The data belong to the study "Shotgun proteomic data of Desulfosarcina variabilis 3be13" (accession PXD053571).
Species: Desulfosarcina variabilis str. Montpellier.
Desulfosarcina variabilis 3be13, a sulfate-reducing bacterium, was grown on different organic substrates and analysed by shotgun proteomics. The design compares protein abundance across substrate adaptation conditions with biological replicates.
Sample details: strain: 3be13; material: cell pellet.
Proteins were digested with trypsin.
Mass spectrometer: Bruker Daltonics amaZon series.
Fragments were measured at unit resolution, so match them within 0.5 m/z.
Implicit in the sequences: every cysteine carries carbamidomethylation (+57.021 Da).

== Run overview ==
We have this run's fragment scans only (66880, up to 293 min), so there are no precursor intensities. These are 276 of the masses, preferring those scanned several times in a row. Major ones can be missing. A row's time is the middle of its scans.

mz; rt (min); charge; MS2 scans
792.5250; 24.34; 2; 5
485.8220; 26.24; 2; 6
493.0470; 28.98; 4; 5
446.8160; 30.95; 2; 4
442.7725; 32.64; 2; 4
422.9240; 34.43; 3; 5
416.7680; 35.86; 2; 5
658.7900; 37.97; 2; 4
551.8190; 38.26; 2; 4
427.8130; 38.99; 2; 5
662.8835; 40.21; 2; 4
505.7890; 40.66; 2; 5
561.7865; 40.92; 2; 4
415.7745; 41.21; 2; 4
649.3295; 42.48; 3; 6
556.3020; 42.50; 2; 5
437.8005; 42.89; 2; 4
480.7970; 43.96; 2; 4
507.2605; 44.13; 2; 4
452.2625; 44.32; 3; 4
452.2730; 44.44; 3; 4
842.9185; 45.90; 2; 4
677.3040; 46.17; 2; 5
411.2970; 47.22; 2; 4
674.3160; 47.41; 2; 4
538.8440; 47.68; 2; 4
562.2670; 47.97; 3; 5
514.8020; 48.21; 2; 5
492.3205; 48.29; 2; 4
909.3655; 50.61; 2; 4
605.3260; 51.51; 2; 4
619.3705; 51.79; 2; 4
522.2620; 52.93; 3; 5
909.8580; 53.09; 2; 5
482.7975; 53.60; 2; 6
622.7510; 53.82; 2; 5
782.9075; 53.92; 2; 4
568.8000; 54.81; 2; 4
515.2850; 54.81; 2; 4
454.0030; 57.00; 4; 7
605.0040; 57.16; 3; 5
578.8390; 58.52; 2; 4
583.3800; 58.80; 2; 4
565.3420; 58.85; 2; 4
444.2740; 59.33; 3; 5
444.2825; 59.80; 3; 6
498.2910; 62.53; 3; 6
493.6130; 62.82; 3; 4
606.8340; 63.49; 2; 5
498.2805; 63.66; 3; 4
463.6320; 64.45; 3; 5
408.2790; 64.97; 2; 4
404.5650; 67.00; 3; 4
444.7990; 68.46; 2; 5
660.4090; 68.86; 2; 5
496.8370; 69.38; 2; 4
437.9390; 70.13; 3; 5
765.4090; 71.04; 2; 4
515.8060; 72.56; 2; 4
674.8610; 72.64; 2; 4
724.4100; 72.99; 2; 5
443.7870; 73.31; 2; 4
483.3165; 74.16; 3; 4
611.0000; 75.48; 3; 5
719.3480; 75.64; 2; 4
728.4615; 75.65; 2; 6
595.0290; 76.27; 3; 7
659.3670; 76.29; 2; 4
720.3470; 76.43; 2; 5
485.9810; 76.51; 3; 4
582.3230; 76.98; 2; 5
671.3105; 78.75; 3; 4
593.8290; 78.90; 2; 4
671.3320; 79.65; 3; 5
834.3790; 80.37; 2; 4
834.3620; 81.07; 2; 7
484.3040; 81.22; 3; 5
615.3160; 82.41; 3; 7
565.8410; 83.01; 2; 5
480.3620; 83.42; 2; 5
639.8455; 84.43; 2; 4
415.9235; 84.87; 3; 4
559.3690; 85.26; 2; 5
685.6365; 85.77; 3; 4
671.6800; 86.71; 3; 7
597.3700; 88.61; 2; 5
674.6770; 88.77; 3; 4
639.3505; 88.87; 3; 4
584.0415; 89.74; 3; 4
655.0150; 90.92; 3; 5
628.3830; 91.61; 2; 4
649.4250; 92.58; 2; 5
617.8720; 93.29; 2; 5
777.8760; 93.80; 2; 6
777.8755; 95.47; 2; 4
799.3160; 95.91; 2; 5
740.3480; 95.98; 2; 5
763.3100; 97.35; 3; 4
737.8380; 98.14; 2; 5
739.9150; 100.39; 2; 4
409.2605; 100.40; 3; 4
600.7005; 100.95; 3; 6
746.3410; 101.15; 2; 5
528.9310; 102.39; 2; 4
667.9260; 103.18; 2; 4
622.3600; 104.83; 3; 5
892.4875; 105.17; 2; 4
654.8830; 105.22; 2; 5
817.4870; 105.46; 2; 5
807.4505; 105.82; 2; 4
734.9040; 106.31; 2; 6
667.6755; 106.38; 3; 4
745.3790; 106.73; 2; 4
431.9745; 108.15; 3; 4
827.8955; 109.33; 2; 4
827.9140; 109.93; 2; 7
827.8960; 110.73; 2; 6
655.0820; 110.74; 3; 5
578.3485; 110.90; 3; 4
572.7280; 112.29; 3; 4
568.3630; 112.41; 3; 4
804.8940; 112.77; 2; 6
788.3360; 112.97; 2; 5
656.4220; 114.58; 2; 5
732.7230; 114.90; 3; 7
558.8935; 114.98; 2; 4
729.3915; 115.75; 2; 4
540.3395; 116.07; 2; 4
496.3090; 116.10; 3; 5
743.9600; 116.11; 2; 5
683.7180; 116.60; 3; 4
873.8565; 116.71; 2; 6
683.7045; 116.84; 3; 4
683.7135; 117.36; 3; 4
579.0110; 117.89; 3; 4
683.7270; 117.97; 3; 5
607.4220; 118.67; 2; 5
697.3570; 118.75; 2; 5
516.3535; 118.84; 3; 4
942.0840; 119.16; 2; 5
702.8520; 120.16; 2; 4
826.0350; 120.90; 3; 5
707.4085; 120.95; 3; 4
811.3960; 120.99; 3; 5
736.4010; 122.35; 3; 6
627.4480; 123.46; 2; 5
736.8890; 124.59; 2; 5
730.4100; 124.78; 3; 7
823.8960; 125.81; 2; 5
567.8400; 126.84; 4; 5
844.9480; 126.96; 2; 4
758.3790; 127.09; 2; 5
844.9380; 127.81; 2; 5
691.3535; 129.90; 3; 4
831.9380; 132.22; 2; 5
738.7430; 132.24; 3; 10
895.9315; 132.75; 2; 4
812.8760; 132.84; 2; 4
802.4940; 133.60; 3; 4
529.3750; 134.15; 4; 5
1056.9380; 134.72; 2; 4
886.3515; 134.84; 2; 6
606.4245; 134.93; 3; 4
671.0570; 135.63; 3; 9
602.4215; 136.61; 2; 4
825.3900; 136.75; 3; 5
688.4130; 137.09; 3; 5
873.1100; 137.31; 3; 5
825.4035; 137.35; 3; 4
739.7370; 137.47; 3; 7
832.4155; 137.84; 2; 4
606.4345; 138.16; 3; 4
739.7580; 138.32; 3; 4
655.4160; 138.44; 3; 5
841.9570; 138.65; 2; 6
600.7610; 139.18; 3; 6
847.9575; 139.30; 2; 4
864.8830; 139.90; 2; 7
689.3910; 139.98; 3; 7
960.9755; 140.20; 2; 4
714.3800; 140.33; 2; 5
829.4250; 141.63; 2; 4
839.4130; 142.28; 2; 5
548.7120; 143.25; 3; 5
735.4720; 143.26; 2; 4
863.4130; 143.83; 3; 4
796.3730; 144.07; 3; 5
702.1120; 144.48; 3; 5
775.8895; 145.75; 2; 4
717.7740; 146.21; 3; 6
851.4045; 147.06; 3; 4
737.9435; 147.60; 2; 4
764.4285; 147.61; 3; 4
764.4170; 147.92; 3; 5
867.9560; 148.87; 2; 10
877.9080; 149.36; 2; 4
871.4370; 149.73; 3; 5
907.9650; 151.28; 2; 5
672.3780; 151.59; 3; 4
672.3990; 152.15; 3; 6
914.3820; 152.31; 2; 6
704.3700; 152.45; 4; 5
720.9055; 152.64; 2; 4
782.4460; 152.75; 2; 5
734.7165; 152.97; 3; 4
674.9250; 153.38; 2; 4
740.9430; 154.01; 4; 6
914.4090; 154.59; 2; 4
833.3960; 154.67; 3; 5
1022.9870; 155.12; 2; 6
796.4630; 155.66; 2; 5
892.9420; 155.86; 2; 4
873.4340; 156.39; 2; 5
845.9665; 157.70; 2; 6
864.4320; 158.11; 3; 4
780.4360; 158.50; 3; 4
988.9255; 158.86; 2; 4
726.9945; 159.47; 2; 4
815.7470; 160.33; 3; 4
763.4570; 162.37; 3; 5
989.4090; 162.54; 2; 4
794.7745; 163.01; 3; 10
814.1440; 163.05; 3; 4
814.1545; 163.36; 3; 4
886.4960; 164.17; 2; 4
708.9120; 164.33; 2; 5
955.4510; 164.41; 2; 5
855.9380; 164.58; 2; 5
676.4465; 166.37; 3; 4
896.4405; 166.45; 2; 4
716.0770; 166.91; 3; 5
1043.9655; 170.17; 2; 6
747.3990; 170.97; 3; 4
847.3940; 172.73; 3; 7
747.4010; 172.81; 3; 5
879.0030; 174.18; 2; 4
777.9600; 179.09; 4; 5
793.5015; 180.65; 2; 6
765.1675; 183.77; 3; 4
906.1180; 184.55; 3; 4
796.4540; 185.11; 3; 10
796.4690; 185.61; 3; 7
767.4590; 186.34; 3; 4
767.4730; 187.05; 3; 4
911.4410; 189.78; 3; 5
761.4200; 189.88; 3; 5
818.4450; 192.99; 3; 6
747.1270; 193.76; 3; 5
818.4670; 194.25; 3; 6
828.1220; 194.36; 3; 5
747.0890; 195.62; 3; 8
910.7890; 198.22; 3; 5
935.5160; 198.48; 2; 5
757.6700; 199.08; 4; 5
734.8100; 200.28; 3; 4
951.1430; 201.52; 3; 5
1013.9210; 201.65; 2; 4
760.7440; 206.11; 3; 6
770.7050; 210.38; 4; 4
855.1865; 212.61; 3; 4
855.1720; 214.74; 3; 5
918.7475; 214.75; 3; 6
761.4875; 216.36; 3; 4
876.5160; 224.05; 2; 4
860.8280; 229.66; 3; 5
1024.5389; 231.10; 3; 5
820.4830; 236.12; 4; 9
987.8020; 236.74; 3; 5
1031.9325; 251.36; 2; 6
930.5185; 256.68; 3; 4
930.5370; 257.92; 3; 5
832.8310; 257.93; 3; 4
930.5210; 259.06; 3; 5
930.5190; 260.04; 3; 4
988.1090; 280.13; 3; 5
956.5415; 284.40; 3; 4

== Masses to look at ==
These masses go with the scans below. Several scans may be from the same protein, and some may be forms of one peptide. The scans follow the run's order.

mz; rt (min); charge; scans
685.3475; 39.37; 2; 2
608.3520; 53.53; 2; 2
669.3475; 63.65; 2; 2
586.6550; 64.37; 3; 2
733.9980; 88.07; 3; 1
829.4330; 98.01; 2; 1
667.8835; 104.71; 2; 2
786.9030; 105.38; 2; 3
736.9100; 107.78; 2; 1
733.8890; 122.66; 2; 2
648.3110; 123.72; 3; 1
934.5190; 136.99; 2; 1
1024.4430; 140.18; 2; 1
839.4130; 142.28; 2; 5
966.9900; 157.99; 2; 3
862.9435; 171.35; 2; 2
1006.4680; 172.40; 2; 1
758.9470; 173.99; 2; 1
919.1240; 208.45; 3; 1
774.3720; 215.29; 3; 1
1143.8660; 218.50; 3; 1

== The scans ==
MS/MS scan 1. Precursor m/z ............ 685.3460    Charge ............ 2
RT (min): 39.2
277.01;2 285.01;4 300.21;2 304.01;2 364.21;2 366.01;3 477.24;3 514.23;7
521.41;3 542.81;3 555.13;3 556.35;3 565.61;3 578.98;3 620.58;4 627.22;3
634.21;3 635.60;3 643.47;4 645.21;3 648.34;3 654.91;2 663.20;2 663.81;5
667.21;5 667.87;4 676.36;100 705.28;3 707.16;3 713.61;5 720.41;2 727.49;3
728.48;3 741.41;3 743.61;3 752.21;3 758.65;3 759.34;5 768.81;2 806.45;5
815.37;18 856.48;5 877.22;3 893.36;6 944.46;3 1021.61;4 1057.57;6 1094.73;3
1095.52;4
Peak labels: p-H2O(2+) at 676.36; y7 at 815.37; y4 at 514.23; y9 at 1057.57; b9 at 856.48; y5 at 643.47; y6-NH3 at 741.41; y8 at 944.46; b8 at 727.49
Best hit: AAAVIEGDETHTR
Posterior probability: 99%
Close rivals: none
Source protein: Glyceraldehyde-3-phosphate dehydrogenase (DSCO28_58350, A0A5K7ZYC8, Desulfosarcina ovata)

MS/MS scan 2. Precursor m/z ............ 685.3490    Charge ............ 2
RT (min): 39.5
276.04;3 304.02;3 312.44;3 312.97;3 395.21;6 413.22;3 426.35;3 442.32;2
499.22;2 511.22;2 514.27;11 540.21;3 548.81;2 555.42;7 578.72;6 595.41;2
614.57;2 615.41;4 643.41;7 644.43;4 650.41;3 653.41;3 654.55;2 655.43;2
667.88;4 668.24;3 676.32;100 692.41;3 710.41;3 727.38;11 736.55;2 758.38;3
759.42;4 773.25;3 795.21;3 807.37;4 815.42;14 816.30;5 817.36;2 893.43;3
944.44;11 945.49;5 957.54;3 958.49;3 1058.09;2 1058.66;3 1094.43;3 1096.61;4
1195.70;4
The same precursor as scan 1 and at about the same time. The peaks in common include scan 1's b8, y4, y5, y7 and y8.
Peak labels: p-H2O(2+) at 676.32; y7 at 815.42; b8 at 727.38; y4 at 514.27; y8 at 944.44; b6 at 555.42; y5 at 643.41; y3-H2O at 395.21; y8 13C at 945.49; y7 13C at 816.30; b12 at 1195.70; b5 at 426.35; y3 at 413.22; b11 at 1094.43; b10 at 957.54; y6 at 758.38
Best hit: AAAVIEGDETHTR
Posterior probability: 99%
Close rivals: none
Source protein: Glyceraldehyde-3-phosphate dehydrogenase (DSCO28_58350, A0A5K7ZYC8, Desulfosarcina ovata)

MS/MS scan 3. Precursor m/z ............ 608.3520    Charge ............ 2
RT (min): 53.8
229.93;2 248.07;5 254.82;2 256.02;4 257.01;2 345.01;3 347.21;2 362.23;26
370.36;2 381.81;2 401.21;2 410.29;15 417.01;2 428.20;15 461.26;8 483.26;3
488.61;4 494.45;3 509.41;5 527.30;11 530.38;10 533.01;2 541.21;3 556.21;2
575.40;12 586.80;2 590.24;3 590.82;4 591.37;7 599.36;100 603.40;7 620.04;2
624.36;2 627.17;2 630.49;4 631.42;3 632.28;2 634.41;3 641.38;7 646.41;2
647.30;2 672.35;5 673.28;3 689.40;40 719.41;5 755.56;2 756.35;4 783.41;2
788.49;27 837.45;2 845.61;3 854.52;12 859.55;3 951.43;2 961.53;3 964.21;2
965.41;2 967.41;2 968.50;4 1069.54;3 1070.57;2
Peak labels: p-H2O(2+) at 599.36; y6 at 689.40; y7 at 788.49; y3 at 362.23; b5-H2O at 410.29; b5 at 428.20; y5 at 575.40; b9 at 854.52; b6 at 527.30; y10(2+) at 530.38; y4 at 461.26; b7 at 641.38; y2 at 248.07; b6-H2O at 509.41; y6-NH3 at 672.35; b10 at 968.50; y8 at 859.55; b11 at 1069.54; y6-NH3 13C at 673.28; b10-NH3 at 951.43; b9-NH3 at 837.45; b11 13C at 1070.57; b8 at 755.56; b7-NH3 at 624.36
Best hit: GVVTAVNNVNTK
Posterior probability: 99%
Close rivals: none
Source protein: Enolase (eno, A0A5K7ZNI1, Desulfosarcina ovata)

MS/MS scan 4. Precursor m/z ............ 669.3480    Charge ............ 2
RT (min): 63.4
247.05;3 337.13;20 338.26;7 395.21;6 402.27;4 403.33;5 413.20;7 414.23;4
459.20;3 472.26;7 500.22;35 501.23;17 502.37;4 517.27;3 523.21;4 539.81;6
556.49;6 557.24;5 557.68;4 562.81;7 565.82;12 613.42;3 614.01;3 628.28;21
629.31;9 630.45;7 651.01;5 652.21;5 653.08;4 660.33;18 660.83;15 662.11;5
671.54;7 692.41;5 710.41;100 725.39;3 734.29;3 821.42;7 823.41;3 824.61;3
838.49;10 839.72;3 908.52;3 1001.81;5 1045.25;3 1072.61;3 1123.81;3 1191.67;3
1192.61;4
Peak labels: y6 at 710.41; y4 or b4 at 500.22; b5 at 628.28; b3 at 337.13; p-H2O(2+) at 660.33; y7 or b7 at 838.49; b5 13C at 629.31; a4 at 472.26; y3 at 413.20; y3-H2O at 395.21; y6-H2O at 692.41; y5 at 613.42; b10 at 1191.67; y10(2+) at 614.01; b6 at 725.39; b8-NH3 at 908.52
Best hit: (-17.03)-QPQYKPLSHEK
Posterior probability: 99%
Close rivals: none
Source protein: ATP synthase subunit alpha (atpA, A0A5K7ZZS8, Desulfosarcina ovata)

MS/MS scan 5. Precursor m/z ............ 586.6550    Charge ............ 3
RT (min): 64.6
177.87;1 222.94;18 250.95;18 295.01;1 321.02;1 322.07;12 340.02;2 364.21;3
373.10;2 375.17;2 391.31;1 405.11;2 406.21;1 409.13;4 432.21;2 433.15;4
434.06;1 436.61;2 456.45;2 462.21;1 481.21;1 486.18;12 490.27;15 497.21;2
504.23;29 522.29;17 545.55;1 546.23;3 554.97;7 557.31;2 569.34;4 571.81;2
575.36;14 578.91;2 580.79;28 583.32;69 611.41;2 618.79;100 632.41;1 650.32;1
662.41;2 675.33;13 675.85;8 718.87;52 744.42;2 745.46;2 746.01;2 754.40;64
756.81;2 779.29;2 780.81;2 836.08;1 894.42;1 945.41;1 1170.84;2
Peak labels: y10(2+) at 618.79; b5-H2O at 504.23; p-H2O(3+) at 580.79; b5 at 522.29; y4 or y8(2+) at 490.27; y11(2+) at 675.33; y9(2+) at 554.97; b4 at 409.13; y6 at 745.46
Best hit: SHLALKEAYRVLTEK
Posterior probability: 85%
Close rivals: none
Source protein: Methyltransferase domain-containing protein (DSCW_06400, A0A5K7YZ68, Desulfosarcina widdelii)

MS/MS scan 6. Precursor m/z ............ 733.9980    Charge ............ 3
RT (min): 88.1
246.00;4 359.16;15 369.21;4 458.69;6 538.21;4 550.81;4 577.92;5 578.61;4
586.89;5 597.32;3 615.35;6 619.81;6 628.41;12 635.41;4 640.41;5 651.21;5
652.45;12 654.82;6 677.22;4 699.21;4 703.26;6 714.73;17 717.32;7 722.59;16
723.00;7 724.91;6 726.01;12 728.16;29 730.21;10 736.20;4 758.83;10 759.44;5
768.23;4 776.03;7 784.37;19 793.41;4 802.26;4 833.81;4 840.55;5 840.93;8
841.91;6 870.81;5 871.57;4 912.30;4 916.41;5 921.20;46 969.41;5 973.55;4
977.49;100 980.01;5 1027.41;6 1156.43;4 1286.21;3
Peak labels: y17(2+) at 977.49; y16(2+) at 921.20; y14(2+) at 784.37; b3 at 359.16; y17(3+) at 652.45; y15(2+) at 840.93; y11(2+) at 654.82; b5-NH3 at 615.35; b15(2+) at 870.81; y7 at 768.23; b10 at 1156.43; b14(2+) at 802.26; b2 at 246.00
Best hit: NMLCLSGDHQQFGDHPQSK via the M+1 peak
Posterior probability: 80%
Close rivals: NMLCLSGDHQQFGDHPQ(+0.98)SK, 10%
Source protein: Methylenetetrahydrofolate reductase (DSCO28_32230, A0A5K7ZPP3, Desulfosarcina ovata)

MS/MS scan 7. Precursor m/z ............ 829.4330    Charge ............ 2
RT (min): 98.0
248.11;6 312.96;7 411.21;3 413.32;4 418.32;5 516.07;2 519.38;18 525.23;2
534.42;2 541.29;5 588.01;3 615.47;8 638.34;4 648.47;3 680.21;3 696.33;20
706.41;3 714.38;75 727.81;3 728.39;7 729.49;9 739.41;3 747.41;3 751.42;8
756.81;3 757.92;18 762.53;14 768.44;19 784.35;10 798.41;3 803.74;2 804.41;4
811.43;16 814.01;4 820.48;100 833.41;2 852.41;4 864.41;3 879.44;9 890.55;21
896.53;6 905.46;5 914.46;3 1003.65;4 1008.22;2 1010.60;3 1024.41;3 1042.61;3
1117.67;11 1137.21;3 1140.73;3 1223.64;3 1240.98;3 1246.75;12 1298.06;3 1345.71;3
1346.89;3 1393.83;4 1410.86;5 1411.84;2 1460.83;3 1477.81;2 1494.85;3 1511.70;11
Peak labels: p-H2O(2+) at 820.48; y8 at 890.55; b7 at 768.44; y5 at 519.38; y7 at 762.53; y11 at 1246.75; b14 at 1511.70; y10 at 1117.67; b8-NH3 at 879.44; b7-NH3 at 751.42; b8 at 896.53; y2 at 248.11; y4 at 418.32; b5 at 541.29; b13 at 1410.86; b6-NH3 at 638.34; b13-NH3 at 1393.83; y9 at 1003.65; b14-NH3 at 1494.85; b11-NH3 at 1223.64; y12 at 1345.71; b13 13C at 1411.84
Best hit: AQIVENIQDQTGLTK
Posterior probability: 99%
Close rivals: none
Source protein: Integration host factor subunit alpha (ihfA-2_1, A0A5K7ZYS4, Desulfosarcina ovata)

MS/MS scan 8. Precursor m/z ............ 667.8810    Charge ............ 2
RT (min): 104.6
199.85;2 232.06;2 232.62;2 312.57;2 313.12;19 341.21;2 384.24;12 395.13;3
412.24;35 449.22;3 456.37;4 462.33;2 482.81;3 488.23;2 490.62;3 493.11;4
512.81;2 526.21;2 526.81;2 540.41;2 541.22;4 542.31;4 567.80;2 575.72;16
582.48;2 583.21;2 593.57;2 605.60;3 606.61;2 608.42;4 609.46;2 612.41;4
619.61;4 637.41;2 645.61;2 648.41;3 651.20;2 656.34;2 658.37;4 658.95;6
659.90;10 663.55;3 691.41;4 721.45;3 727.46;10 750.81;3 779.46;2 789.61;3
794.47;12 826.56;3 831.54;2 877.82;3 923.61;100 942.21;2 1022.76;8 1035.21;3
Peak labels: y9 at 923.61; b4 at 412.24; b3 at 313.12; y11(2+) at 575.72; b8 at 794.47; a4 at 384.24; y7 at 727.46; y10 at 1022.76; p-H2O(2+) at 658.95; b6 at 608.42; y8 at 826.56; b7-NH3 at 648.41; y2 at 232.06; a7 at 637.41; y9(2+) at 462.33; b6 13C at 609.46
Best hit: IAQVPVGEPVLGR
Posterior probability: 99%
Close rivals: none
Source protein: ATP synthase subunit alpha (atpA, A0A5K7ZZS8, Desulfosarcina ovata)

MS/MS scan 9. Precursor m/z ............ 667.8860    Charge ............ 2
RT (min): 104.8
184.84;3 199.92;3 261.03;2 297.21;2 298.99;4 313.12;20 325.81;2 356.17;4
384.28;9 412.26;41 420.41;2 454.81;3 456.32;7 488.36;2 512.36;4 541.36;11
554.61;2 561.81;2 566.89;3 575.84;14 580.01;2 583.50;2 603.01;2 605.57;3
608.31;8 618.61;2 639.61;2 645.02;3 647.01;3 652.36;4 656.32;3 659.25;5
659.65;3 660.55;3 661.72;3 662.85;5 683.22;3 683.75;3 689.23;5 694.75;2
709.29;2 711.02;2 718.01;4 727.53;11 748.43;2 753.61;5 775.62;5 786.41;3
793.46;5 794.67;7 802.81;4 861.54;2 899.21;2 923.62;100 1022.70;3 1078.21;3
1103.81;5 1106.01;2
Same precursor as scan 8 and at about the same time. Recurring here: scan 8's b3, b4, b6, b8, y7, y9, y10 and y11(2+).
Peak labels: y9 at 923.62; b4 at 412.26; b3 at 313.12; y11(2+) at 575.84; y5 at 541.36; y7 at 727.53; a4 at 384.28; b6 at 608.31; b8 at 794.67; b11 at 1103.81; y6-H2O at 652.36; y10 at 1022.70
Best hit: IAQVPVGEPVLGR
Posterior probability: 99%
Close rivals: none
Source protein: ATP synthase subunit alpha (atpA, A0A5K7ZZS8, Desulfosarcina ovata)

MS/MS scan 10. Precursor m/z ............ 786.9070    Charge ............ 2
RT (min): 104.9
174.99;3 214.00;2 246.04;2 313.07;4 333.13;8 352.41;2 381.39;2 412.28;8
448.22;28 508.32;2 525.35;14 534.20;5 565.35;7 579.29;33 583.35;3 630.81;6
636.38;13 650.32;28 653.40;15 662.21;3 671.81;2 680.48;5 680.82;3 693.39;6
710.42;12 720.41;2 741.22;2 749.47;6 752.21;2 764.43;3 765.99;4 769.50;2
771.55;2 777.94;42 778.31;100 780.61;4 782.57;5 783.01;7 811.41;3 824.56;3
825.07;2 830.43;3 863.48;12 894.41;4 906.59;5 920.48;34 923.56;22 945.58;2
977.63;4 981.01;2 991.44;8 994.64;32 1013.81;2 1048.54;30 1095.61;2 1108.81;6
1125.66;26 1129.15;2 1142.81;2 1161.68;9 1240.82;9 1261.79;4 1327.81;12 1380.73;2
Peak labels: p-H2O(2+) at 778.31; y9 at 920.48; y5 at 579.29; b11 at 994.64; y11 at 1048.54; y6 at 650.32; y4 at 448.22; b12 at 1125.66; b10 at 923.56; b7 at 653.40; b5 at 525.35; b7-NH3 at 636.38; y8 at 863.48; b14 at 1327.81; b8 at 710.42; b13 at 1240.82; y12 at 1161.68; y10 at 991.44; y3 at 333.13; b4 at 412.28; b6-NH3 at 565.35; y13(2+) at 630.81; y7 at 749.47; b8-NH3 at 693.39; y14(2+) at 680.48; b10-NH3 at 906.59; b11-NH3 at 977.63; b9 at 824.56; y2 at 246.04; b5-NH3 at 508.32; b2 at 214.00; b15-H2O at 1380.73
Best hit: NVVVLGAGNVAMDSAR
Posterior probability: 99%
Close rivals: none
Source protein: Glutamate synthase (NADPH), homotetrameric (DSCW_35280, A0A5K7Z8T4, Desulfosarcina widdelii)

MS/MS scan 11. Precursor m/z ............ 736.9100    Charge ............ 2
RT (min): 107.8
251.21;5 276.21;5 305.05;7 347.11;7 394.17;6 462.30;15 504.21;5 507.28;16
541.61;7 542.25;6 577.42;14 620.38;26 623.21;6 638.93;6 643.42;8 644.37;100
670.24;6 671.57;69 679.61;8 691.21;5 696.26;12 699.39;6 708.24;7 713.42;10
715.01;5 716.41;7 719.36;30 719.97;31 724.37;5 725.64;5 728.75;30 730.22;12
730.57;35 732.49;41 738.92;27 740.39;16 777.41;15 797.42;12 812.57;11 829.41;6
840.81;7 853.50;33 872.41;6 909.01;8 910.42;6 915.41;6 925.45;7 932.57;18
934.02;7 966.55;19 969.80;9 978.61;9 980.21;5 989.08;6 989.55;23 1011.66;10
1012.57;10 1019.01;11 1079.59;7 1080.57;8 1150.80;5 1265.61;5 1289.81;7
Peak labels: y11(2+) at 644.37; y7 at 853.50; p-NH3(2+) at 728.75; b6 at 620.38; y8 at 966.55; y6 at 740.39; b5 at 507.28; y4 at 462.30; y5 at 577.42; b9 at 1011.66; b7-NH3 at 716.41; b3-H2O at 305.05; y9 at 1079.59; b4 at 394.17; y10 at 1150.80
Best hit: GQHALIIYDDLSK
Posterior probability: 99%
Close rivals: none
Source protein: ATP synthase subunit alpha (atpA, A0A5K7ZZS8, Desulfosarcina ovata)

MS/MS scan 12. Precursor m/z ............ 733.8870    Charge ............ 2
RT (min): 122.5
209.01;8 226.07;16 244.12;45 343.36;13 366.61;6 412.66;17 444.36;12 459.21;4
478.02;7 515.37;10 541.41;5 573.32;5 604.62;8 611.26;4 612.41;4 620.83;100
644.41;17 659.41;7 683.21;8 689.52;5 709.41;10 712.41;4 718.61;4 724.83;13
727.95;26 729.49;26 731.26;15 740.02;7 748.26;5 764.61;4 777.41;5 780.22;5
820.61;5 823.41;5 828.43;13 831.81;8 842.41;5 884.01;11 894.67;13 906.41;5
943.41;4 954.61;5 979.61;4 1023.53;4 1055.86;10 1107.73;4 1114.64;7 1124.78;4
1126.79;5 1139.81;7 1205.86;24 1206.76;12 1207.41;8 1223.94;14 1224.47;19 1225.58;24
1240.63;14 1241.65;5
Peak labels: y10(2+) at 620.83; y2 at 244.12; y6 at 644.41; y2-H2O at 226.07; y7 at 731.26; y10 at 1240.63; y8 at 894.67; p-H2O(2+) at 724.83; y3 at 343.36; y4 at 444.36; y5 at 515.37; b4 at 573.32; y10 13C at 1241.65; b6 at 823.41; b8 at 1023.53
Best hit: LLWCYSEATVPK
Posterior probability: 99%
Close rivals: none
Source protein: Propionyl-CoA carboxylase beta chain (DSCW_37230, A0A5K7Z3H6, Desulfosarcina widdelii)

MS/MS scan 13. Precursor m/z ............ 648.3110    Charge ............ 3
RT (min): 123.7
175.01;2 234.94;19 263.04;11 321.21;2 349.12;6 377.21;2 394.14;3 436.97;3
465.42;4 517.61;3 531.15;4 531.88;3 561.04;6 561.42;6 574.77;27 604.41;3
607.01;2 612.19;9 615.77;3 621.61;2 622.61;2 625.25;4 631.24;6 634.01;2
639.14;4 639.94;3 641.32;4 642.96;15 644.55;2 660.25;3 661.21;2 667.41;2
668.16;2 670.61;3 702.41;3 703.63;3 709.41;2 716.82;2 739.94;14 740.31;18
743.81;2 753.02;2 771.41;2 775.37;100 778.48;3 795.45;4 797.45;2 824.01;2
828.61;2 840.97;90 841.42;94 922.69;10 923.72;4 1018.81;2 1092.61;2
Peak labels: y15(2+) at 775.37; y16(2+) at 840.97; y11(2+) at 574.77; a2 at 234.94; y14(2+) at 740.31; b2 at 263.04; y17(2+) at 922.69; b7 at 795.45; b4 at 465.42; b5 at 625.25; b3 at 394.14
Best hit: VYMACGISGSFQHMGGIK
Posterior probability: 99%
Close rivals: none
Source protein: Electron transfer flavoprotein subunit alpha (DSCO28_67810, A0A5K8A0V7, Desulfosarcina ovata)

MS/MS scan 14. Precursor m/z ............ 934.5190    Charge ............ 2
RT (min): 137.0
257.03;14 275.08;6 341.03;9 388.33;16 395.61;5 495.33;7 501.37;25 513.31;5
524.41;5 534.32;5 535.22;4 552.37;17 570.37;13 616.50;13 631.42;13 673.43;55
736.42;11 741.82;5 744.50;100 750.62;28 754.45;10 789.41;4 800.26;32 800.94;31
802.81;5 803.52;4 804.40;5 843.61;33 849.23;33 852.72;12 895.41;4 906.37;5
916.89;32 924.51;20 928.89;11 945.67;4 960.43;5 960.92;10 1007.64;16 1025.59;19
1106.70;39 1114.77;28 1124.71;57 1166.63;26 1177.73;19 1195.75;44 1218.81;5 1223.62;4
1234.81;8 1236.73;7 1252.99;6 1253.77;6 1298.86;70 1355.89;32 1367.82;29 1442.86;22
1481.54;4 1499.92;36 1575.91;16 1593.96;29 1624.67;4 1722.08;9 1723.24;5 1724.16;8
Peak labels: y7 at 744.50; y13 at 1298.86; b13 at 1124.71; y6 at 673.43; b14 at 1195.75; b13-H2O at 1106.70; y16 at 1499.92; y8 at 843.61; y17(2+) at 800.26; y14 at 1355.89; b16 at 1367.82; b18 at 1593.96; y16(2+) at 750.62; y11 at 1114.77; y4 at 501.37; y15 at 1442.86; b11 at 924.51; b12 at 1025.59; b14-H2O at 1177.73; b7-H2O at 552.37; b12-H2O at 1007.64; y3 at 388.33; b18-H2O at 1575.91; y5 at 616.50; b7 at 570.37; b9-H2O at 736.42; b9 at 754.45; b19 at 1722.08; b15-H2O at 1234.81; b6-H2O at 495.33; b19 13C at 1723.24; b6 at 513.31
Best hit: VAVVGSGPSGLTVAGDLIQK
Posterior probability: 99%
Close rivals: none
Source protein: Glutamate synthase (NADPH), homotetrameric (DSCW_35280, A0A5K7Z8T4, Desulfosarcina widdelii)

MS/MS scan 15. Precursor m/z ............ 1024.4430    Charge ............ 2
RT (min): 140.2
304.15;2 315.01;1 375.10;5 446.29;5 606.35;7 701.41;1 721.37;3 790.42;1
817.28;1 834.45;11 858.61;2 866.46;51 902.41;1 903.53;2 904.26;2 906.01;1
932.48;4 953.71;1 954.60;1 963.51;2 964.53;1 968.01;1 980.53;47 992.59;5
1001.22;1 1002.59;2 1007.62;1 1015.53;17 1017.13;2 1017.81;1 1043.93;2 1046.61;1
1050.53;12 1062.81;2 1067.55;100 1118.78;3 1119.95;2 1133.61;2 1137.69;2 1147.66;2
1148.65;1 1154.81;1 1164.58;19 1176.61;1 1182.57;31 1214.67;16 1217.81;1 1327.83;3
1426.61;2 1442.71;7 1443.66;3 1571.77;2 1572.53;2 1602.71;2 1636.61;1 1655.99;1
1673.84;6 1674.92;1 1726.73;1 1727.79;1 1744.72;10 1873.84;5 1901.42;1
Peak labels: y9 at 1067.55; y7 at 866.46; y8 at 980.53; b10 at 1182.57; b10-H2O at 1164.58; p-H2O(2+) at 1015.53; y10 at 1214.67; b9-H2O or y9-NH3 at 1050.53; b7 at 834.45; b15 at 1744.72; b14 at 1673.84; y4 at 446.29; y3 at 375.10; b16 at 1873.84; y15(2+) at 932.48; y11 at 1327.83; b6 at 721.37; y2 at 304.15; b13 at 1602.71; b14 13C at 1674.92
Best hit: IAEYEDLFSNPYCAAER
Posterior probability: 99%
Close rivals: none
Source protein: Propionyl-CoA carboxylase beta chain (DSCW_37230, A0A5K7Z3H6, Desulfosarcina widdelii)

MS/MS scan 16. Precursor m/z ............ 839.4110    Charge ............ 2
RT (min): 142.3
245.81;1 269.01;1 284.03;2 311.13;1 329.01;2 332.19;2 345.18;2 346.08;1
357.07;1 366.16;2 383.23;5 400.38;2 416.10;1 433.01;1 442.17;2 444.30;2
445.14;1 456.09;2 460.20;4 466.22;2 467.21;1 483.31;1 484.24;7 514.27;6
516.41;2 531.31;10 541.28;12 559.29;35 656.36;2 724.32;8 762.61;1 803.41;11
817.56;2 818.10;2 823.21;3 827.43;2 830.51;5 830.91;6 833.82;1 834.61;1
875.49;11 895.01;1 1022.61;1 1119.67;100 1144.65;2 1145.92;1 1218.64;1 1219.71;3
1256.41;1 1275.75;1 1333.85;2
Peak labels: y11 at 1119.67; b6 at 559.29; b6-H2O at 541.28; y9 at 875.49; b8 at 803.41; a6 at 531.31; y15(2+) at 724.32; p-H2O(2+) at 830.51; b5 at 460.20; y4 at 332.19; b5-H2O at 442.17
Best hit: MVDGGVPFPMLSDAGGK
Posterior probability: 99%
Close rivals: none
Source protein: Alkyl hydroperoxide reductase C (DSCW_42160, A0A5K7Z9I6, Desulfosarcina widdelii)

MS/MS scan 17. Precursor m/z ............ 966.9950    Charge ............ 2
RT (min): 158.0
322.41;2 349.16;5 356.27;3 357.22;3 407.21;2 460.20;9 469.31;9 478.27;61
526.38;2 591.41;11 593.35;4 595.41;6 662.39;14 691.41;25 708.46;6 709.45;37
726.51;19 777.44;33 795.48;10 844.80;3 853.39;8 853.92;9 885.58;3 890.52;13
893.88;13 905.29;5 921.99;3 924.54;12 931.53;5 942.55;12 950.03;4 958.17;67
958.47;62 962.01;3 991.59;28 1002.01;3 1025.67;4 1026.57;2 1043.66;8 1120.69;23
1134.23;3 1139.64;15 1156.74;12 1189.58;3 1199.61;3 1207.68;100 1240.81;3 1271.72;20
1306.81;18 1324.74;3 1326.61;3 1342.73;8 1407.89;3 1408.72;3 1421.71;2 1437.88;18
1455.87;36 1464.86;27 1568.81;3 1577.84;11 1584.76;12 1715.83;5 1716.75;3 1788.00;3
Peak labels: y11 at 1207.68; p-H2O(2+) at 958.17; y4 at 478.27; b7-NH3 at 709.45; b14 at 1455.87; y7 at 777.44; y9 at 991.59; y14 at 1464.86; y10 at 1120.69; b12 at 1271.72; b7 at 726.51; y12 at 1306.81; b14-H2O at 1437.88; b11-NH3 at 1139.64; y6 at 662.39; y8 at 890.52; b15 at 1584.76; b11 at 1156.74; b9 at 942.55; b9-H2O at 924.54; y15 at 1577.84; y5 at 591.41; b8-H2O at 795.48; b4 at 469.31; y16(2+) at 853.92; b10 at 1043.66; b13 at 1342.73; y11-H2O(2+) at 595.41; b7-H2O at 708.46; y3 at 349.16; b16 at 1715.83; b10-H2O at 1025.67; b16 13C at 1716.75; b3 at 356.27; y11-H2O at 1189.58; b13-H2O at 1324.74; y13 at 1407.89; b5 at 526.38
Best hit: LNQIGTVSETLDAIEMAK
Posterior probability: 99%
Close rivals: none
Source protein: Enolase (eno, A0A5K7ZNI1, Desulfosarcina ovata)

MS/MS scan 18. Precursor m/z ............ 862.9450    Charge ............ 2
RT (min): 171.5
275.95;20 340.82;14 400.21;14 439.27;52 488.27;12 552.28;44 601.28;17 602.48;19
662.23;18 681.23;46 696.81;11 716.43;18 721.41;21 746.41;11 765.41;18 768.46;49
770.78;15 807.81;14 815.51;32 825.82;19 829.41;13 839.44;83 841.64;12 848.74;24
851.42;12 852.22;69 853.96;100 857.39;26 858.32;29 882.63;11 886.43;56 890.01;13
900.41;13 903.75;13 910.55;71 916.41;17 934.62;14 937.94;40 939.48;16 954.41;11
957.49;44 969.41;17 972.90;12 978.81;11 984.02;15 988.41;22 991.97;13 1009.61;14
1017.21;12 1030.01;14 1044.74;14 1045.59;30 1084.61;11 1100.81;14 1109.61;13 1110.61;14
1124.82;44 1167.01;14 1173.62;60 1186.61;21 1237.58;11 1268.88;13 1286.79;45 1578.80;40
Peak labels: p-H2O(2+) at 853.96; y7 at 839.44; y8 at 910.55; b12 at 1173.62; b9 at 886.43; y3 at 439.27; y6 at 768.46; y5 at 681.23; b13 at 1286.79; y4 at 552.28; y10 at 1124.82; b10 at 957.49; b15 at 1578.80; b8 at 815.51; a3 or y2 at 275.95; b7 at 716.43; b6 at 601.28; b10-H2O at 939.48; y9 at 1009.61; b11 at 1044.74; b5 at 488.27; y11 at 1237.58
Best hit: DMGLALDVAASELYEK
Posterior probability: 99%
Close rivals: none
Source protein: Enolase (eno, A0A5K7ZNI1, Desulfosarcina ovata)

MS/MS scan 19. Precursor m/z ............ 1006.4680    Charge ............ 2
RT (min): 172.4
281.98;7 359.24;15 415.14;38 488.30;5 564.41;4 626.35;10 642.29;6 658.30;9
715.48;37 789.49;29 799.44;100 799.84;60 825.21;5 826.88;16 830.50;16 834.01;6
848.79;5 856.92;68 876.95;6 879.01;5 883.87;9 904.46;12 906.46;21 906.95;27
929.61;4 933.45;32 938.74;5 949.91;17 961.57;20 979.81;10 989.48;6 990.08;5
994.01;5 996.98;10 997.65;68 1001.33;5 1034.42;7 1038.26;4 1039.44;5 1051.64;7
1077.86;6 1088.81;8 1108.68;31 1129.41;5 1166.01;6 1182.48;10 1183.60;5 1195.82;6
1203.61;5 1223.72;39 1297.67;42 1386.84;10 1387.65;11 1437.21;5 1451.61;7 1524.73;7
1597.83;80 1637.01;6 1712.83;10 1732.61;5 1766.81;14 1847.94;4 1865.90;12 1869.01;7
Peak labels: p-H2O(2+) at 997.65; y14(2+) at 856.92; y13(2+) at 799.84; b11 at 1297.67; y10 at 1223.72; y6 at 715.48; y9 at 1108.68; b7 at 789.49; y15(2+) at 906.46; y8 at 961.57; y16(2+) at 949.91; y7 at 830.50; y3 at 359.24; b15 at 1766.81; b8 at 904.46; b16 at 1865.90; y11 13C at 1387.65; b6 at 626.35; y11 at 1386.84; y14 at 1712.83; b10 at 1182.48; b13 at 1524.73; b9-NH3 at 1034.42; b9 at 1051.64; y4 at 488.30; b10 13C at 1183.60; b16-H2O at 1847.94
Best hit: ISVNPDYDFMDNLELVK
Posterior probability: 99%
Close rivals: none
Source protein: Serine/threonine protein kinase (prkA, A0A5K7Z8K1, Desulfosarcina widdelii)

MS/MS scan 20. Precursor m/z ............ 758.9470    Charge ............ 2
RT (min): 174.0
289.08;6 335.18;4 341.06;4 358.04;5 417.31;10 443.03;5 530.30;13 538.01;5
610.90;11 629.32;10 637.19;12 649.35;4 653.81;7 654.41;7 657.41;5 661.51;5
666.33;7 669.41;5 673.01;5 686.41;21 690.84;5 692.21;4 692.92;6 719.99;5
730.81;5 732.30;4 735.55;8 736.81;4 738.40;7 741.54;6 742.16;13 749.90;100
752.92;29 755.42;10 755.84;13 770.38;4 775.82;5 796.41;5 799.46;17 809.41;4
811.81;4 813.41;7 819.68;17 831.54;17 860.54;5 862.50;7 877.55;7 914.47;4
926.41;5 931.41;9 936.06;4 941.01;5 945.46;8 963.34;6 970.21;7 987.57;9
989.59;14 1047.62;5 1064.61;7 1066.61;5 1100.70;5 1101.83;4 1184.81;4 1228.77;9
Peak labels: p-H2O(2+) at 749.90; y6 at 686.41; b7 at 831.54; y7 at 799.46; y4 at 530.30; y5 at 629.32; y3 at 417.31; b9 at 987.57; b11 at 1228.77; y8-NH3 at 945.46; b7-H2O at 813.41; y2 at 289.08; a8 at 860.54; b10 at 1100.70; y6-NH3 at 669.41
Best hit: DLVQVYLGVIQNR
Posterior probability: 99%
Close rivals: none
Source protein: Serine/threonine protein kinase (prkA, A0A5K7Z8K1, Desulfosarcina widdelii)

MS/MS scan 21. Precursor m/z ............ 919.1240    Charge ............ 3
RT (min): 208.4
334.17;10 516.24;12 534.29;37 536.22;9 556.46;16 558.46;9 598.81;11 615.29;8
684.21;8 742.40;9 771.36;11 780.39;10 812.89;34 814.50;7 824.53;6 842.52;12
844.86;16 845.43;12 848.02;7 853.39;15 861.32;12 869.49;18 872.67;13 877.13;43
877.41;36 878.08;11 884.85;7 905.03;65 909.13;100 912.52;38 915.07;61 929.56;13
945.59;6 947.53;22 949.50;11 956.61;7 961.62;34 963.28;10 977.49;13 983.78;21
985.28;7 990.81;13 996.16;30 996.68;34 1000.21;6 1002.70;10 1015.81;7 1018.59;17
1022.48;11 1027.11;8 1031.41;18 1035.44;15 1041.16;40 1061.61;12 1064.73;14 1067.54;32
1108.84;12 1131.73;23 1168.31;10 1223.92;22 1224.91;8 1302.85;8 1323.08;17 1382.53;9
Peak labels: y15(2+) at 905.03; y8(2+) at 534.29; y16(2+) at 961.62; y13(2+) at 812.89; y8 at 1067.54; b11 at 1131.73; b9 at 947.53; y14(2+) at 869.49; b10 at 1018.59; b16(2+) at 844.86; b9-H2O at 929.56; y18(2+) at 1061.61; y9(2+) at 598.81; b15(2+) at 780.39; y11(2+) at 684.21
Best hit: MSSWAASLIAIEEGLEPNYQMVCR
Posterior probability: 45%
Close rivals: MSSWAASLLAIEEGLEPNYQMVCR, 45%
Source protein: Methylenetetrahydrofolate reductase (DSCO28_32230, A0A5K7ZPP3, Desulfosarcina ovata)

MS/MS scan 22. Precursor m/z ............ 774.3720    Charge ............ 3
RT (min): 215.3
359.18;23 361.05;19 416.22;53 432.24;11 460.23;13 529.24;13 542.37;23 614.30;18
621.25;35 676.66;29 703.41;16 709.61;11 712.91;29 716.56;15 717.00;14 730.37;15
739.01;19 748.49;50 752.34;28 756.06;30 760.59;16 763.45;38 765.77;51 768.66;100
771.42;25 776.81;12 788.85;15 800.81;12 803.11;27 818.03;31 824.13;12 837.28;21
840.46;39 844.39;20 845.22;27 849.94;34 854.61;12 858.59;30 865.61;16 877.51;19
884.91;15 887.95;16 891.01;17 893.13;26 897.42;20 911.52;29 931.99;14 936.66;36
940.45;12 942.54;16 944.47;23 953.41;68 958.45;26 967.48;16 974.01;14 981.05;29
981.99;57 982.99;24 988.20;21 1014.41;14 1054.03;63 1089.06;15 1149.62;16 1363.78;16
Peak labels: p-H2O(3+) at 768.66; b17(2+) at 953.41; y19(2+) at 1054.03; b18(2+) at 981.99; y4 at 416.22; y12(2+) at 621.25; y16(2+) at 849.94; y9 at 958.45; y3 at 359.18; b17-H2O(2+) at 944.47; b16-H2O(2+) at 887.95; b8 at 967.48; b12 at 1363.78; b4 at 460.23; y5 at 529.24; y9-H2O at 940.45; y15(2+) at 800.81; a4 at 432.24
Best hit: DVMNYVNMIIGIDAENLGPDK
Posterior probability: 99%
Close rivals: none
Source protein: a variant or close relative of Serine/threonine protein kinase (prkA, A0A5K7Z8K1, Desulfosarcina widdelii)

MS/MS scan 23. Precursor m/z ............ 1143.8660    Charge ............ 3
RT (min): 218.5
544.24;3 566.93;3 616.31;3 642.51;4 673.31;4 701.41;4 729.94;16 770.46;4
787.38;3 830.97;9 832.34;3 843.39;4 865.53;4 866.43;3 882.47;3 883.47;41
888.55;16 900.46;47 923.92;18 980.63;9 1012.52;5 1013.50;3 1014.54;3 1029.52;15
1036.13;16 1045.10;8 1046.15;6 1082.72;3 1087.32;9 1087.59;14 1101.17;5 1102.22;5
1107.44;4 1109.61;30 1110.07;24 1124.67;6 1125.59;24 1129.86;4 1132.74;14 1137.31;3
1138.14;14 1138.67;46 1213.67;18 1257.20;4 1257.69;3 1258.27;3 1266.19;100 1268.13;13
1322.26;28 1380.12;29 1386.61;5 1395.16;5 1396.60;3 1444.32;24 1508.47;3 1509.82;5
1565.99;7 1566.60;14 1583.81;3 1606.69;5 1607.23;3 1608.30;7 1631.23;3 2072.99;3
Peak labels: b8 at 900.46; b8-NH3 at 883.47; y25(2+) at 1322.26; b10-NH3 at 1125.59; y18(2+) at 923.92; b11 at 1213.67; y14(2+) at 729.94; y17(2+) at 888.55; y20-H2O(2+) at 1036.13; b9 at 1029.52; y30(3+) at 1087.59; y10 at 1132.74; p-H2O(3+) at 1138.14; y16(2+) at 830.97; y19(2+) at 980.63; y20(2+) at 1045.10; y29(2+) at 1565.99; b10-H2O at 1124.67; b9-NH3 at 1012.52; y6 at 642.51; y13(2+) at 701.41; b6 at 673.31; y28(2+) at 1508.47; y10(2+) at 566.93; b8-H2O at 882.47; b9-NH3 13C at 1013.50; b5 at 544.24; b7 at 787.38; b14 at 1583.81
Best hit: GIEDEENIEIAQELADAMGAVVSCSRPIVDAK
Posterior probability: 99%
Close rivals: none
Source protein: Electron transfer flavoprotein subunit alpha (DSCO28_67810, A0A5K8A0V7, Desulfosarcina ovata)

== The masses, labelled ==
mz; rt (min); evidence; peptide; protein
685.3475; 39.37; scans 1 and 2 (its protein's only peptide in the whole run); AAAVIEGDETHTR; Glyceraldehyde-3-phosphate dehydrogenase (A0A5K7ZYC8) (rests on one peptide)
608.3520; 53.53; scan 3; GVVTAVNNVNTK; eno
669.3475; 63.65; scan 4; (-17.03)-QPQYKPLSHEK; atpA
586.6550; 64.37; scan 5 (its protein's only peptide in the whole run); SHLALKEAYRVLTEK; Methyltransferase domain-containing protein (A0A5K7YZ68) (rests on one peptide)
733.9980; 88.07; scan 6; NMLCLSGDHQQFGDHPQSK via the M+1 peak (uncertain); Methylenetetrahydrofolate reductase (A0A5K7ZPP3)
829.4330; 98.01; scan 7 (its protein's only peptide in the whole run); AQIVENIQDQTGLTK; Integration host factor subunit alpha (A0A5K7ZYS4) (rests on one peptide)
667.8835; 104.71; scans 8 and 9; IAQVPVGEPVLGR; atpA
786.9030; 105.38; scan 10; NVVVLGAGNVAMDSAR; Glutamate synthase (NADPH), homotetrameric (A0A5K7Z8T4)
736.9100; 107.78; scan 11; GQHALIIYDDLSK; atpA
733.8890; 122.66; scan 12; LLWCYSEATVPK; Propionyl-CoA carboxylase beta chain (A0A5K7Z3H6)
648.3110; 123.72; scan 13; VYMACGISGSFQHMGGIK; Electron transfer flavoprotein subunit alpha (A0A5K8A0V7)
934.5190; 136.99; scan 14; VAVVGSGPSGLTVAGDLIQK; Glutamate synthase (NADPH), homotetrameric (A0A5K7Z8T4)
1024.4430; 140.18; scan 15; IAEYEDLFSNPYCAAER; Propionyl-CoA carboxylase beta chain (A0A5K7Z3H6)
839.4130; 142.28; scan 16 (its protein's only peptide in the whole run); MVDGGVPFPMLSDAGGK; Alkyl hydroperoxide reductase C (A0A5K7Z9I6) (rests on one peptide)
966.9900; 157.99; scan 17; LNQIGTVSETLDAIEMAK; eno
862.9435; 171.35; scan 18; DMGLALDVAASELYEK; eno
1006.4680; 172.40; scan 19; ISVNPDYDFMDNLELVK; prkA
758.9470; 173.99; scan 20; DLVQVYLGVIQNR; prkA
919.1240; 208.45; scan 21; MSSWAASLIAIEEGLEPNYQMVCR (I or L uncertain); Methylenetetrahydrofolate reductase (A0A5K7ZPP3)
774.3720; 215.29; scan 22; DVMNYVNMIIGIDAENLGPDK; a variant or close relative of prkA
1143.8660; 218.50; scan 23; GIEDEENIEIAQELADAMGAVVSCSRPIVDAK; Electron transfer flavoprotein subunit alpha (A0A5K8A0V7)

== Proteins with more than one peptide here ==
- Scans 3, 17 and 18: 3 peptides of Enolase (eno, A0A5K7ZNI1, Desulfosarcina ovata). These scans cover residues 63-74, 236-251 and 338-355 of its 425 residues.
- Scans 4, 8, 9 and 11: 3 peptides of ATP synthase subunit alpha (atpA, A0A5K7ZZS8, Desulfosarcina ovata). These scans cover residues 94-106, 253-265 and 422-432 of its 505 residues.
- Scans 6 and 21: 2 peptides of Methylenetetrahydrofolate reductase (DSCO28_32230, A0A5K7ZPP3, Desulfosarcina ovata). These scans cover residues 59-82 and 103-121 of its 307 residues.
- Scans 10 and 14: 2 peptides of Glutamate synthase (NADPH), homotetrameric (DSCW_35280, A0A5K7Z8T4, Desulfosarcina widdelii). These scans cover residues 149-168 and 288-303 of its 470 residues.
- Scans 12 and 15: 2 peptides of Propionyl-CoA carboxylase beta chain (DSCW_37230, A0A5K7Z3H6, Desulfosarcina widdelii). These scans cover residues 385-396 and 461-477 of its 517 residues.
- Scans 13 and 23: 2 peptides of Electron transfer flavoprotein subunit alpha (DSCO28_67810, A0A5K8A0V7, Desulfosarcina ovata). These scans cover residues 213-244 and 263-280 of its 322 residues.
- Scans 19, 20 and 22: 3 peptides of Serine/threonine protein kinase (prkA, A0A5K7Z8K1, Desulfosarcina widdelii) or of its close relatives.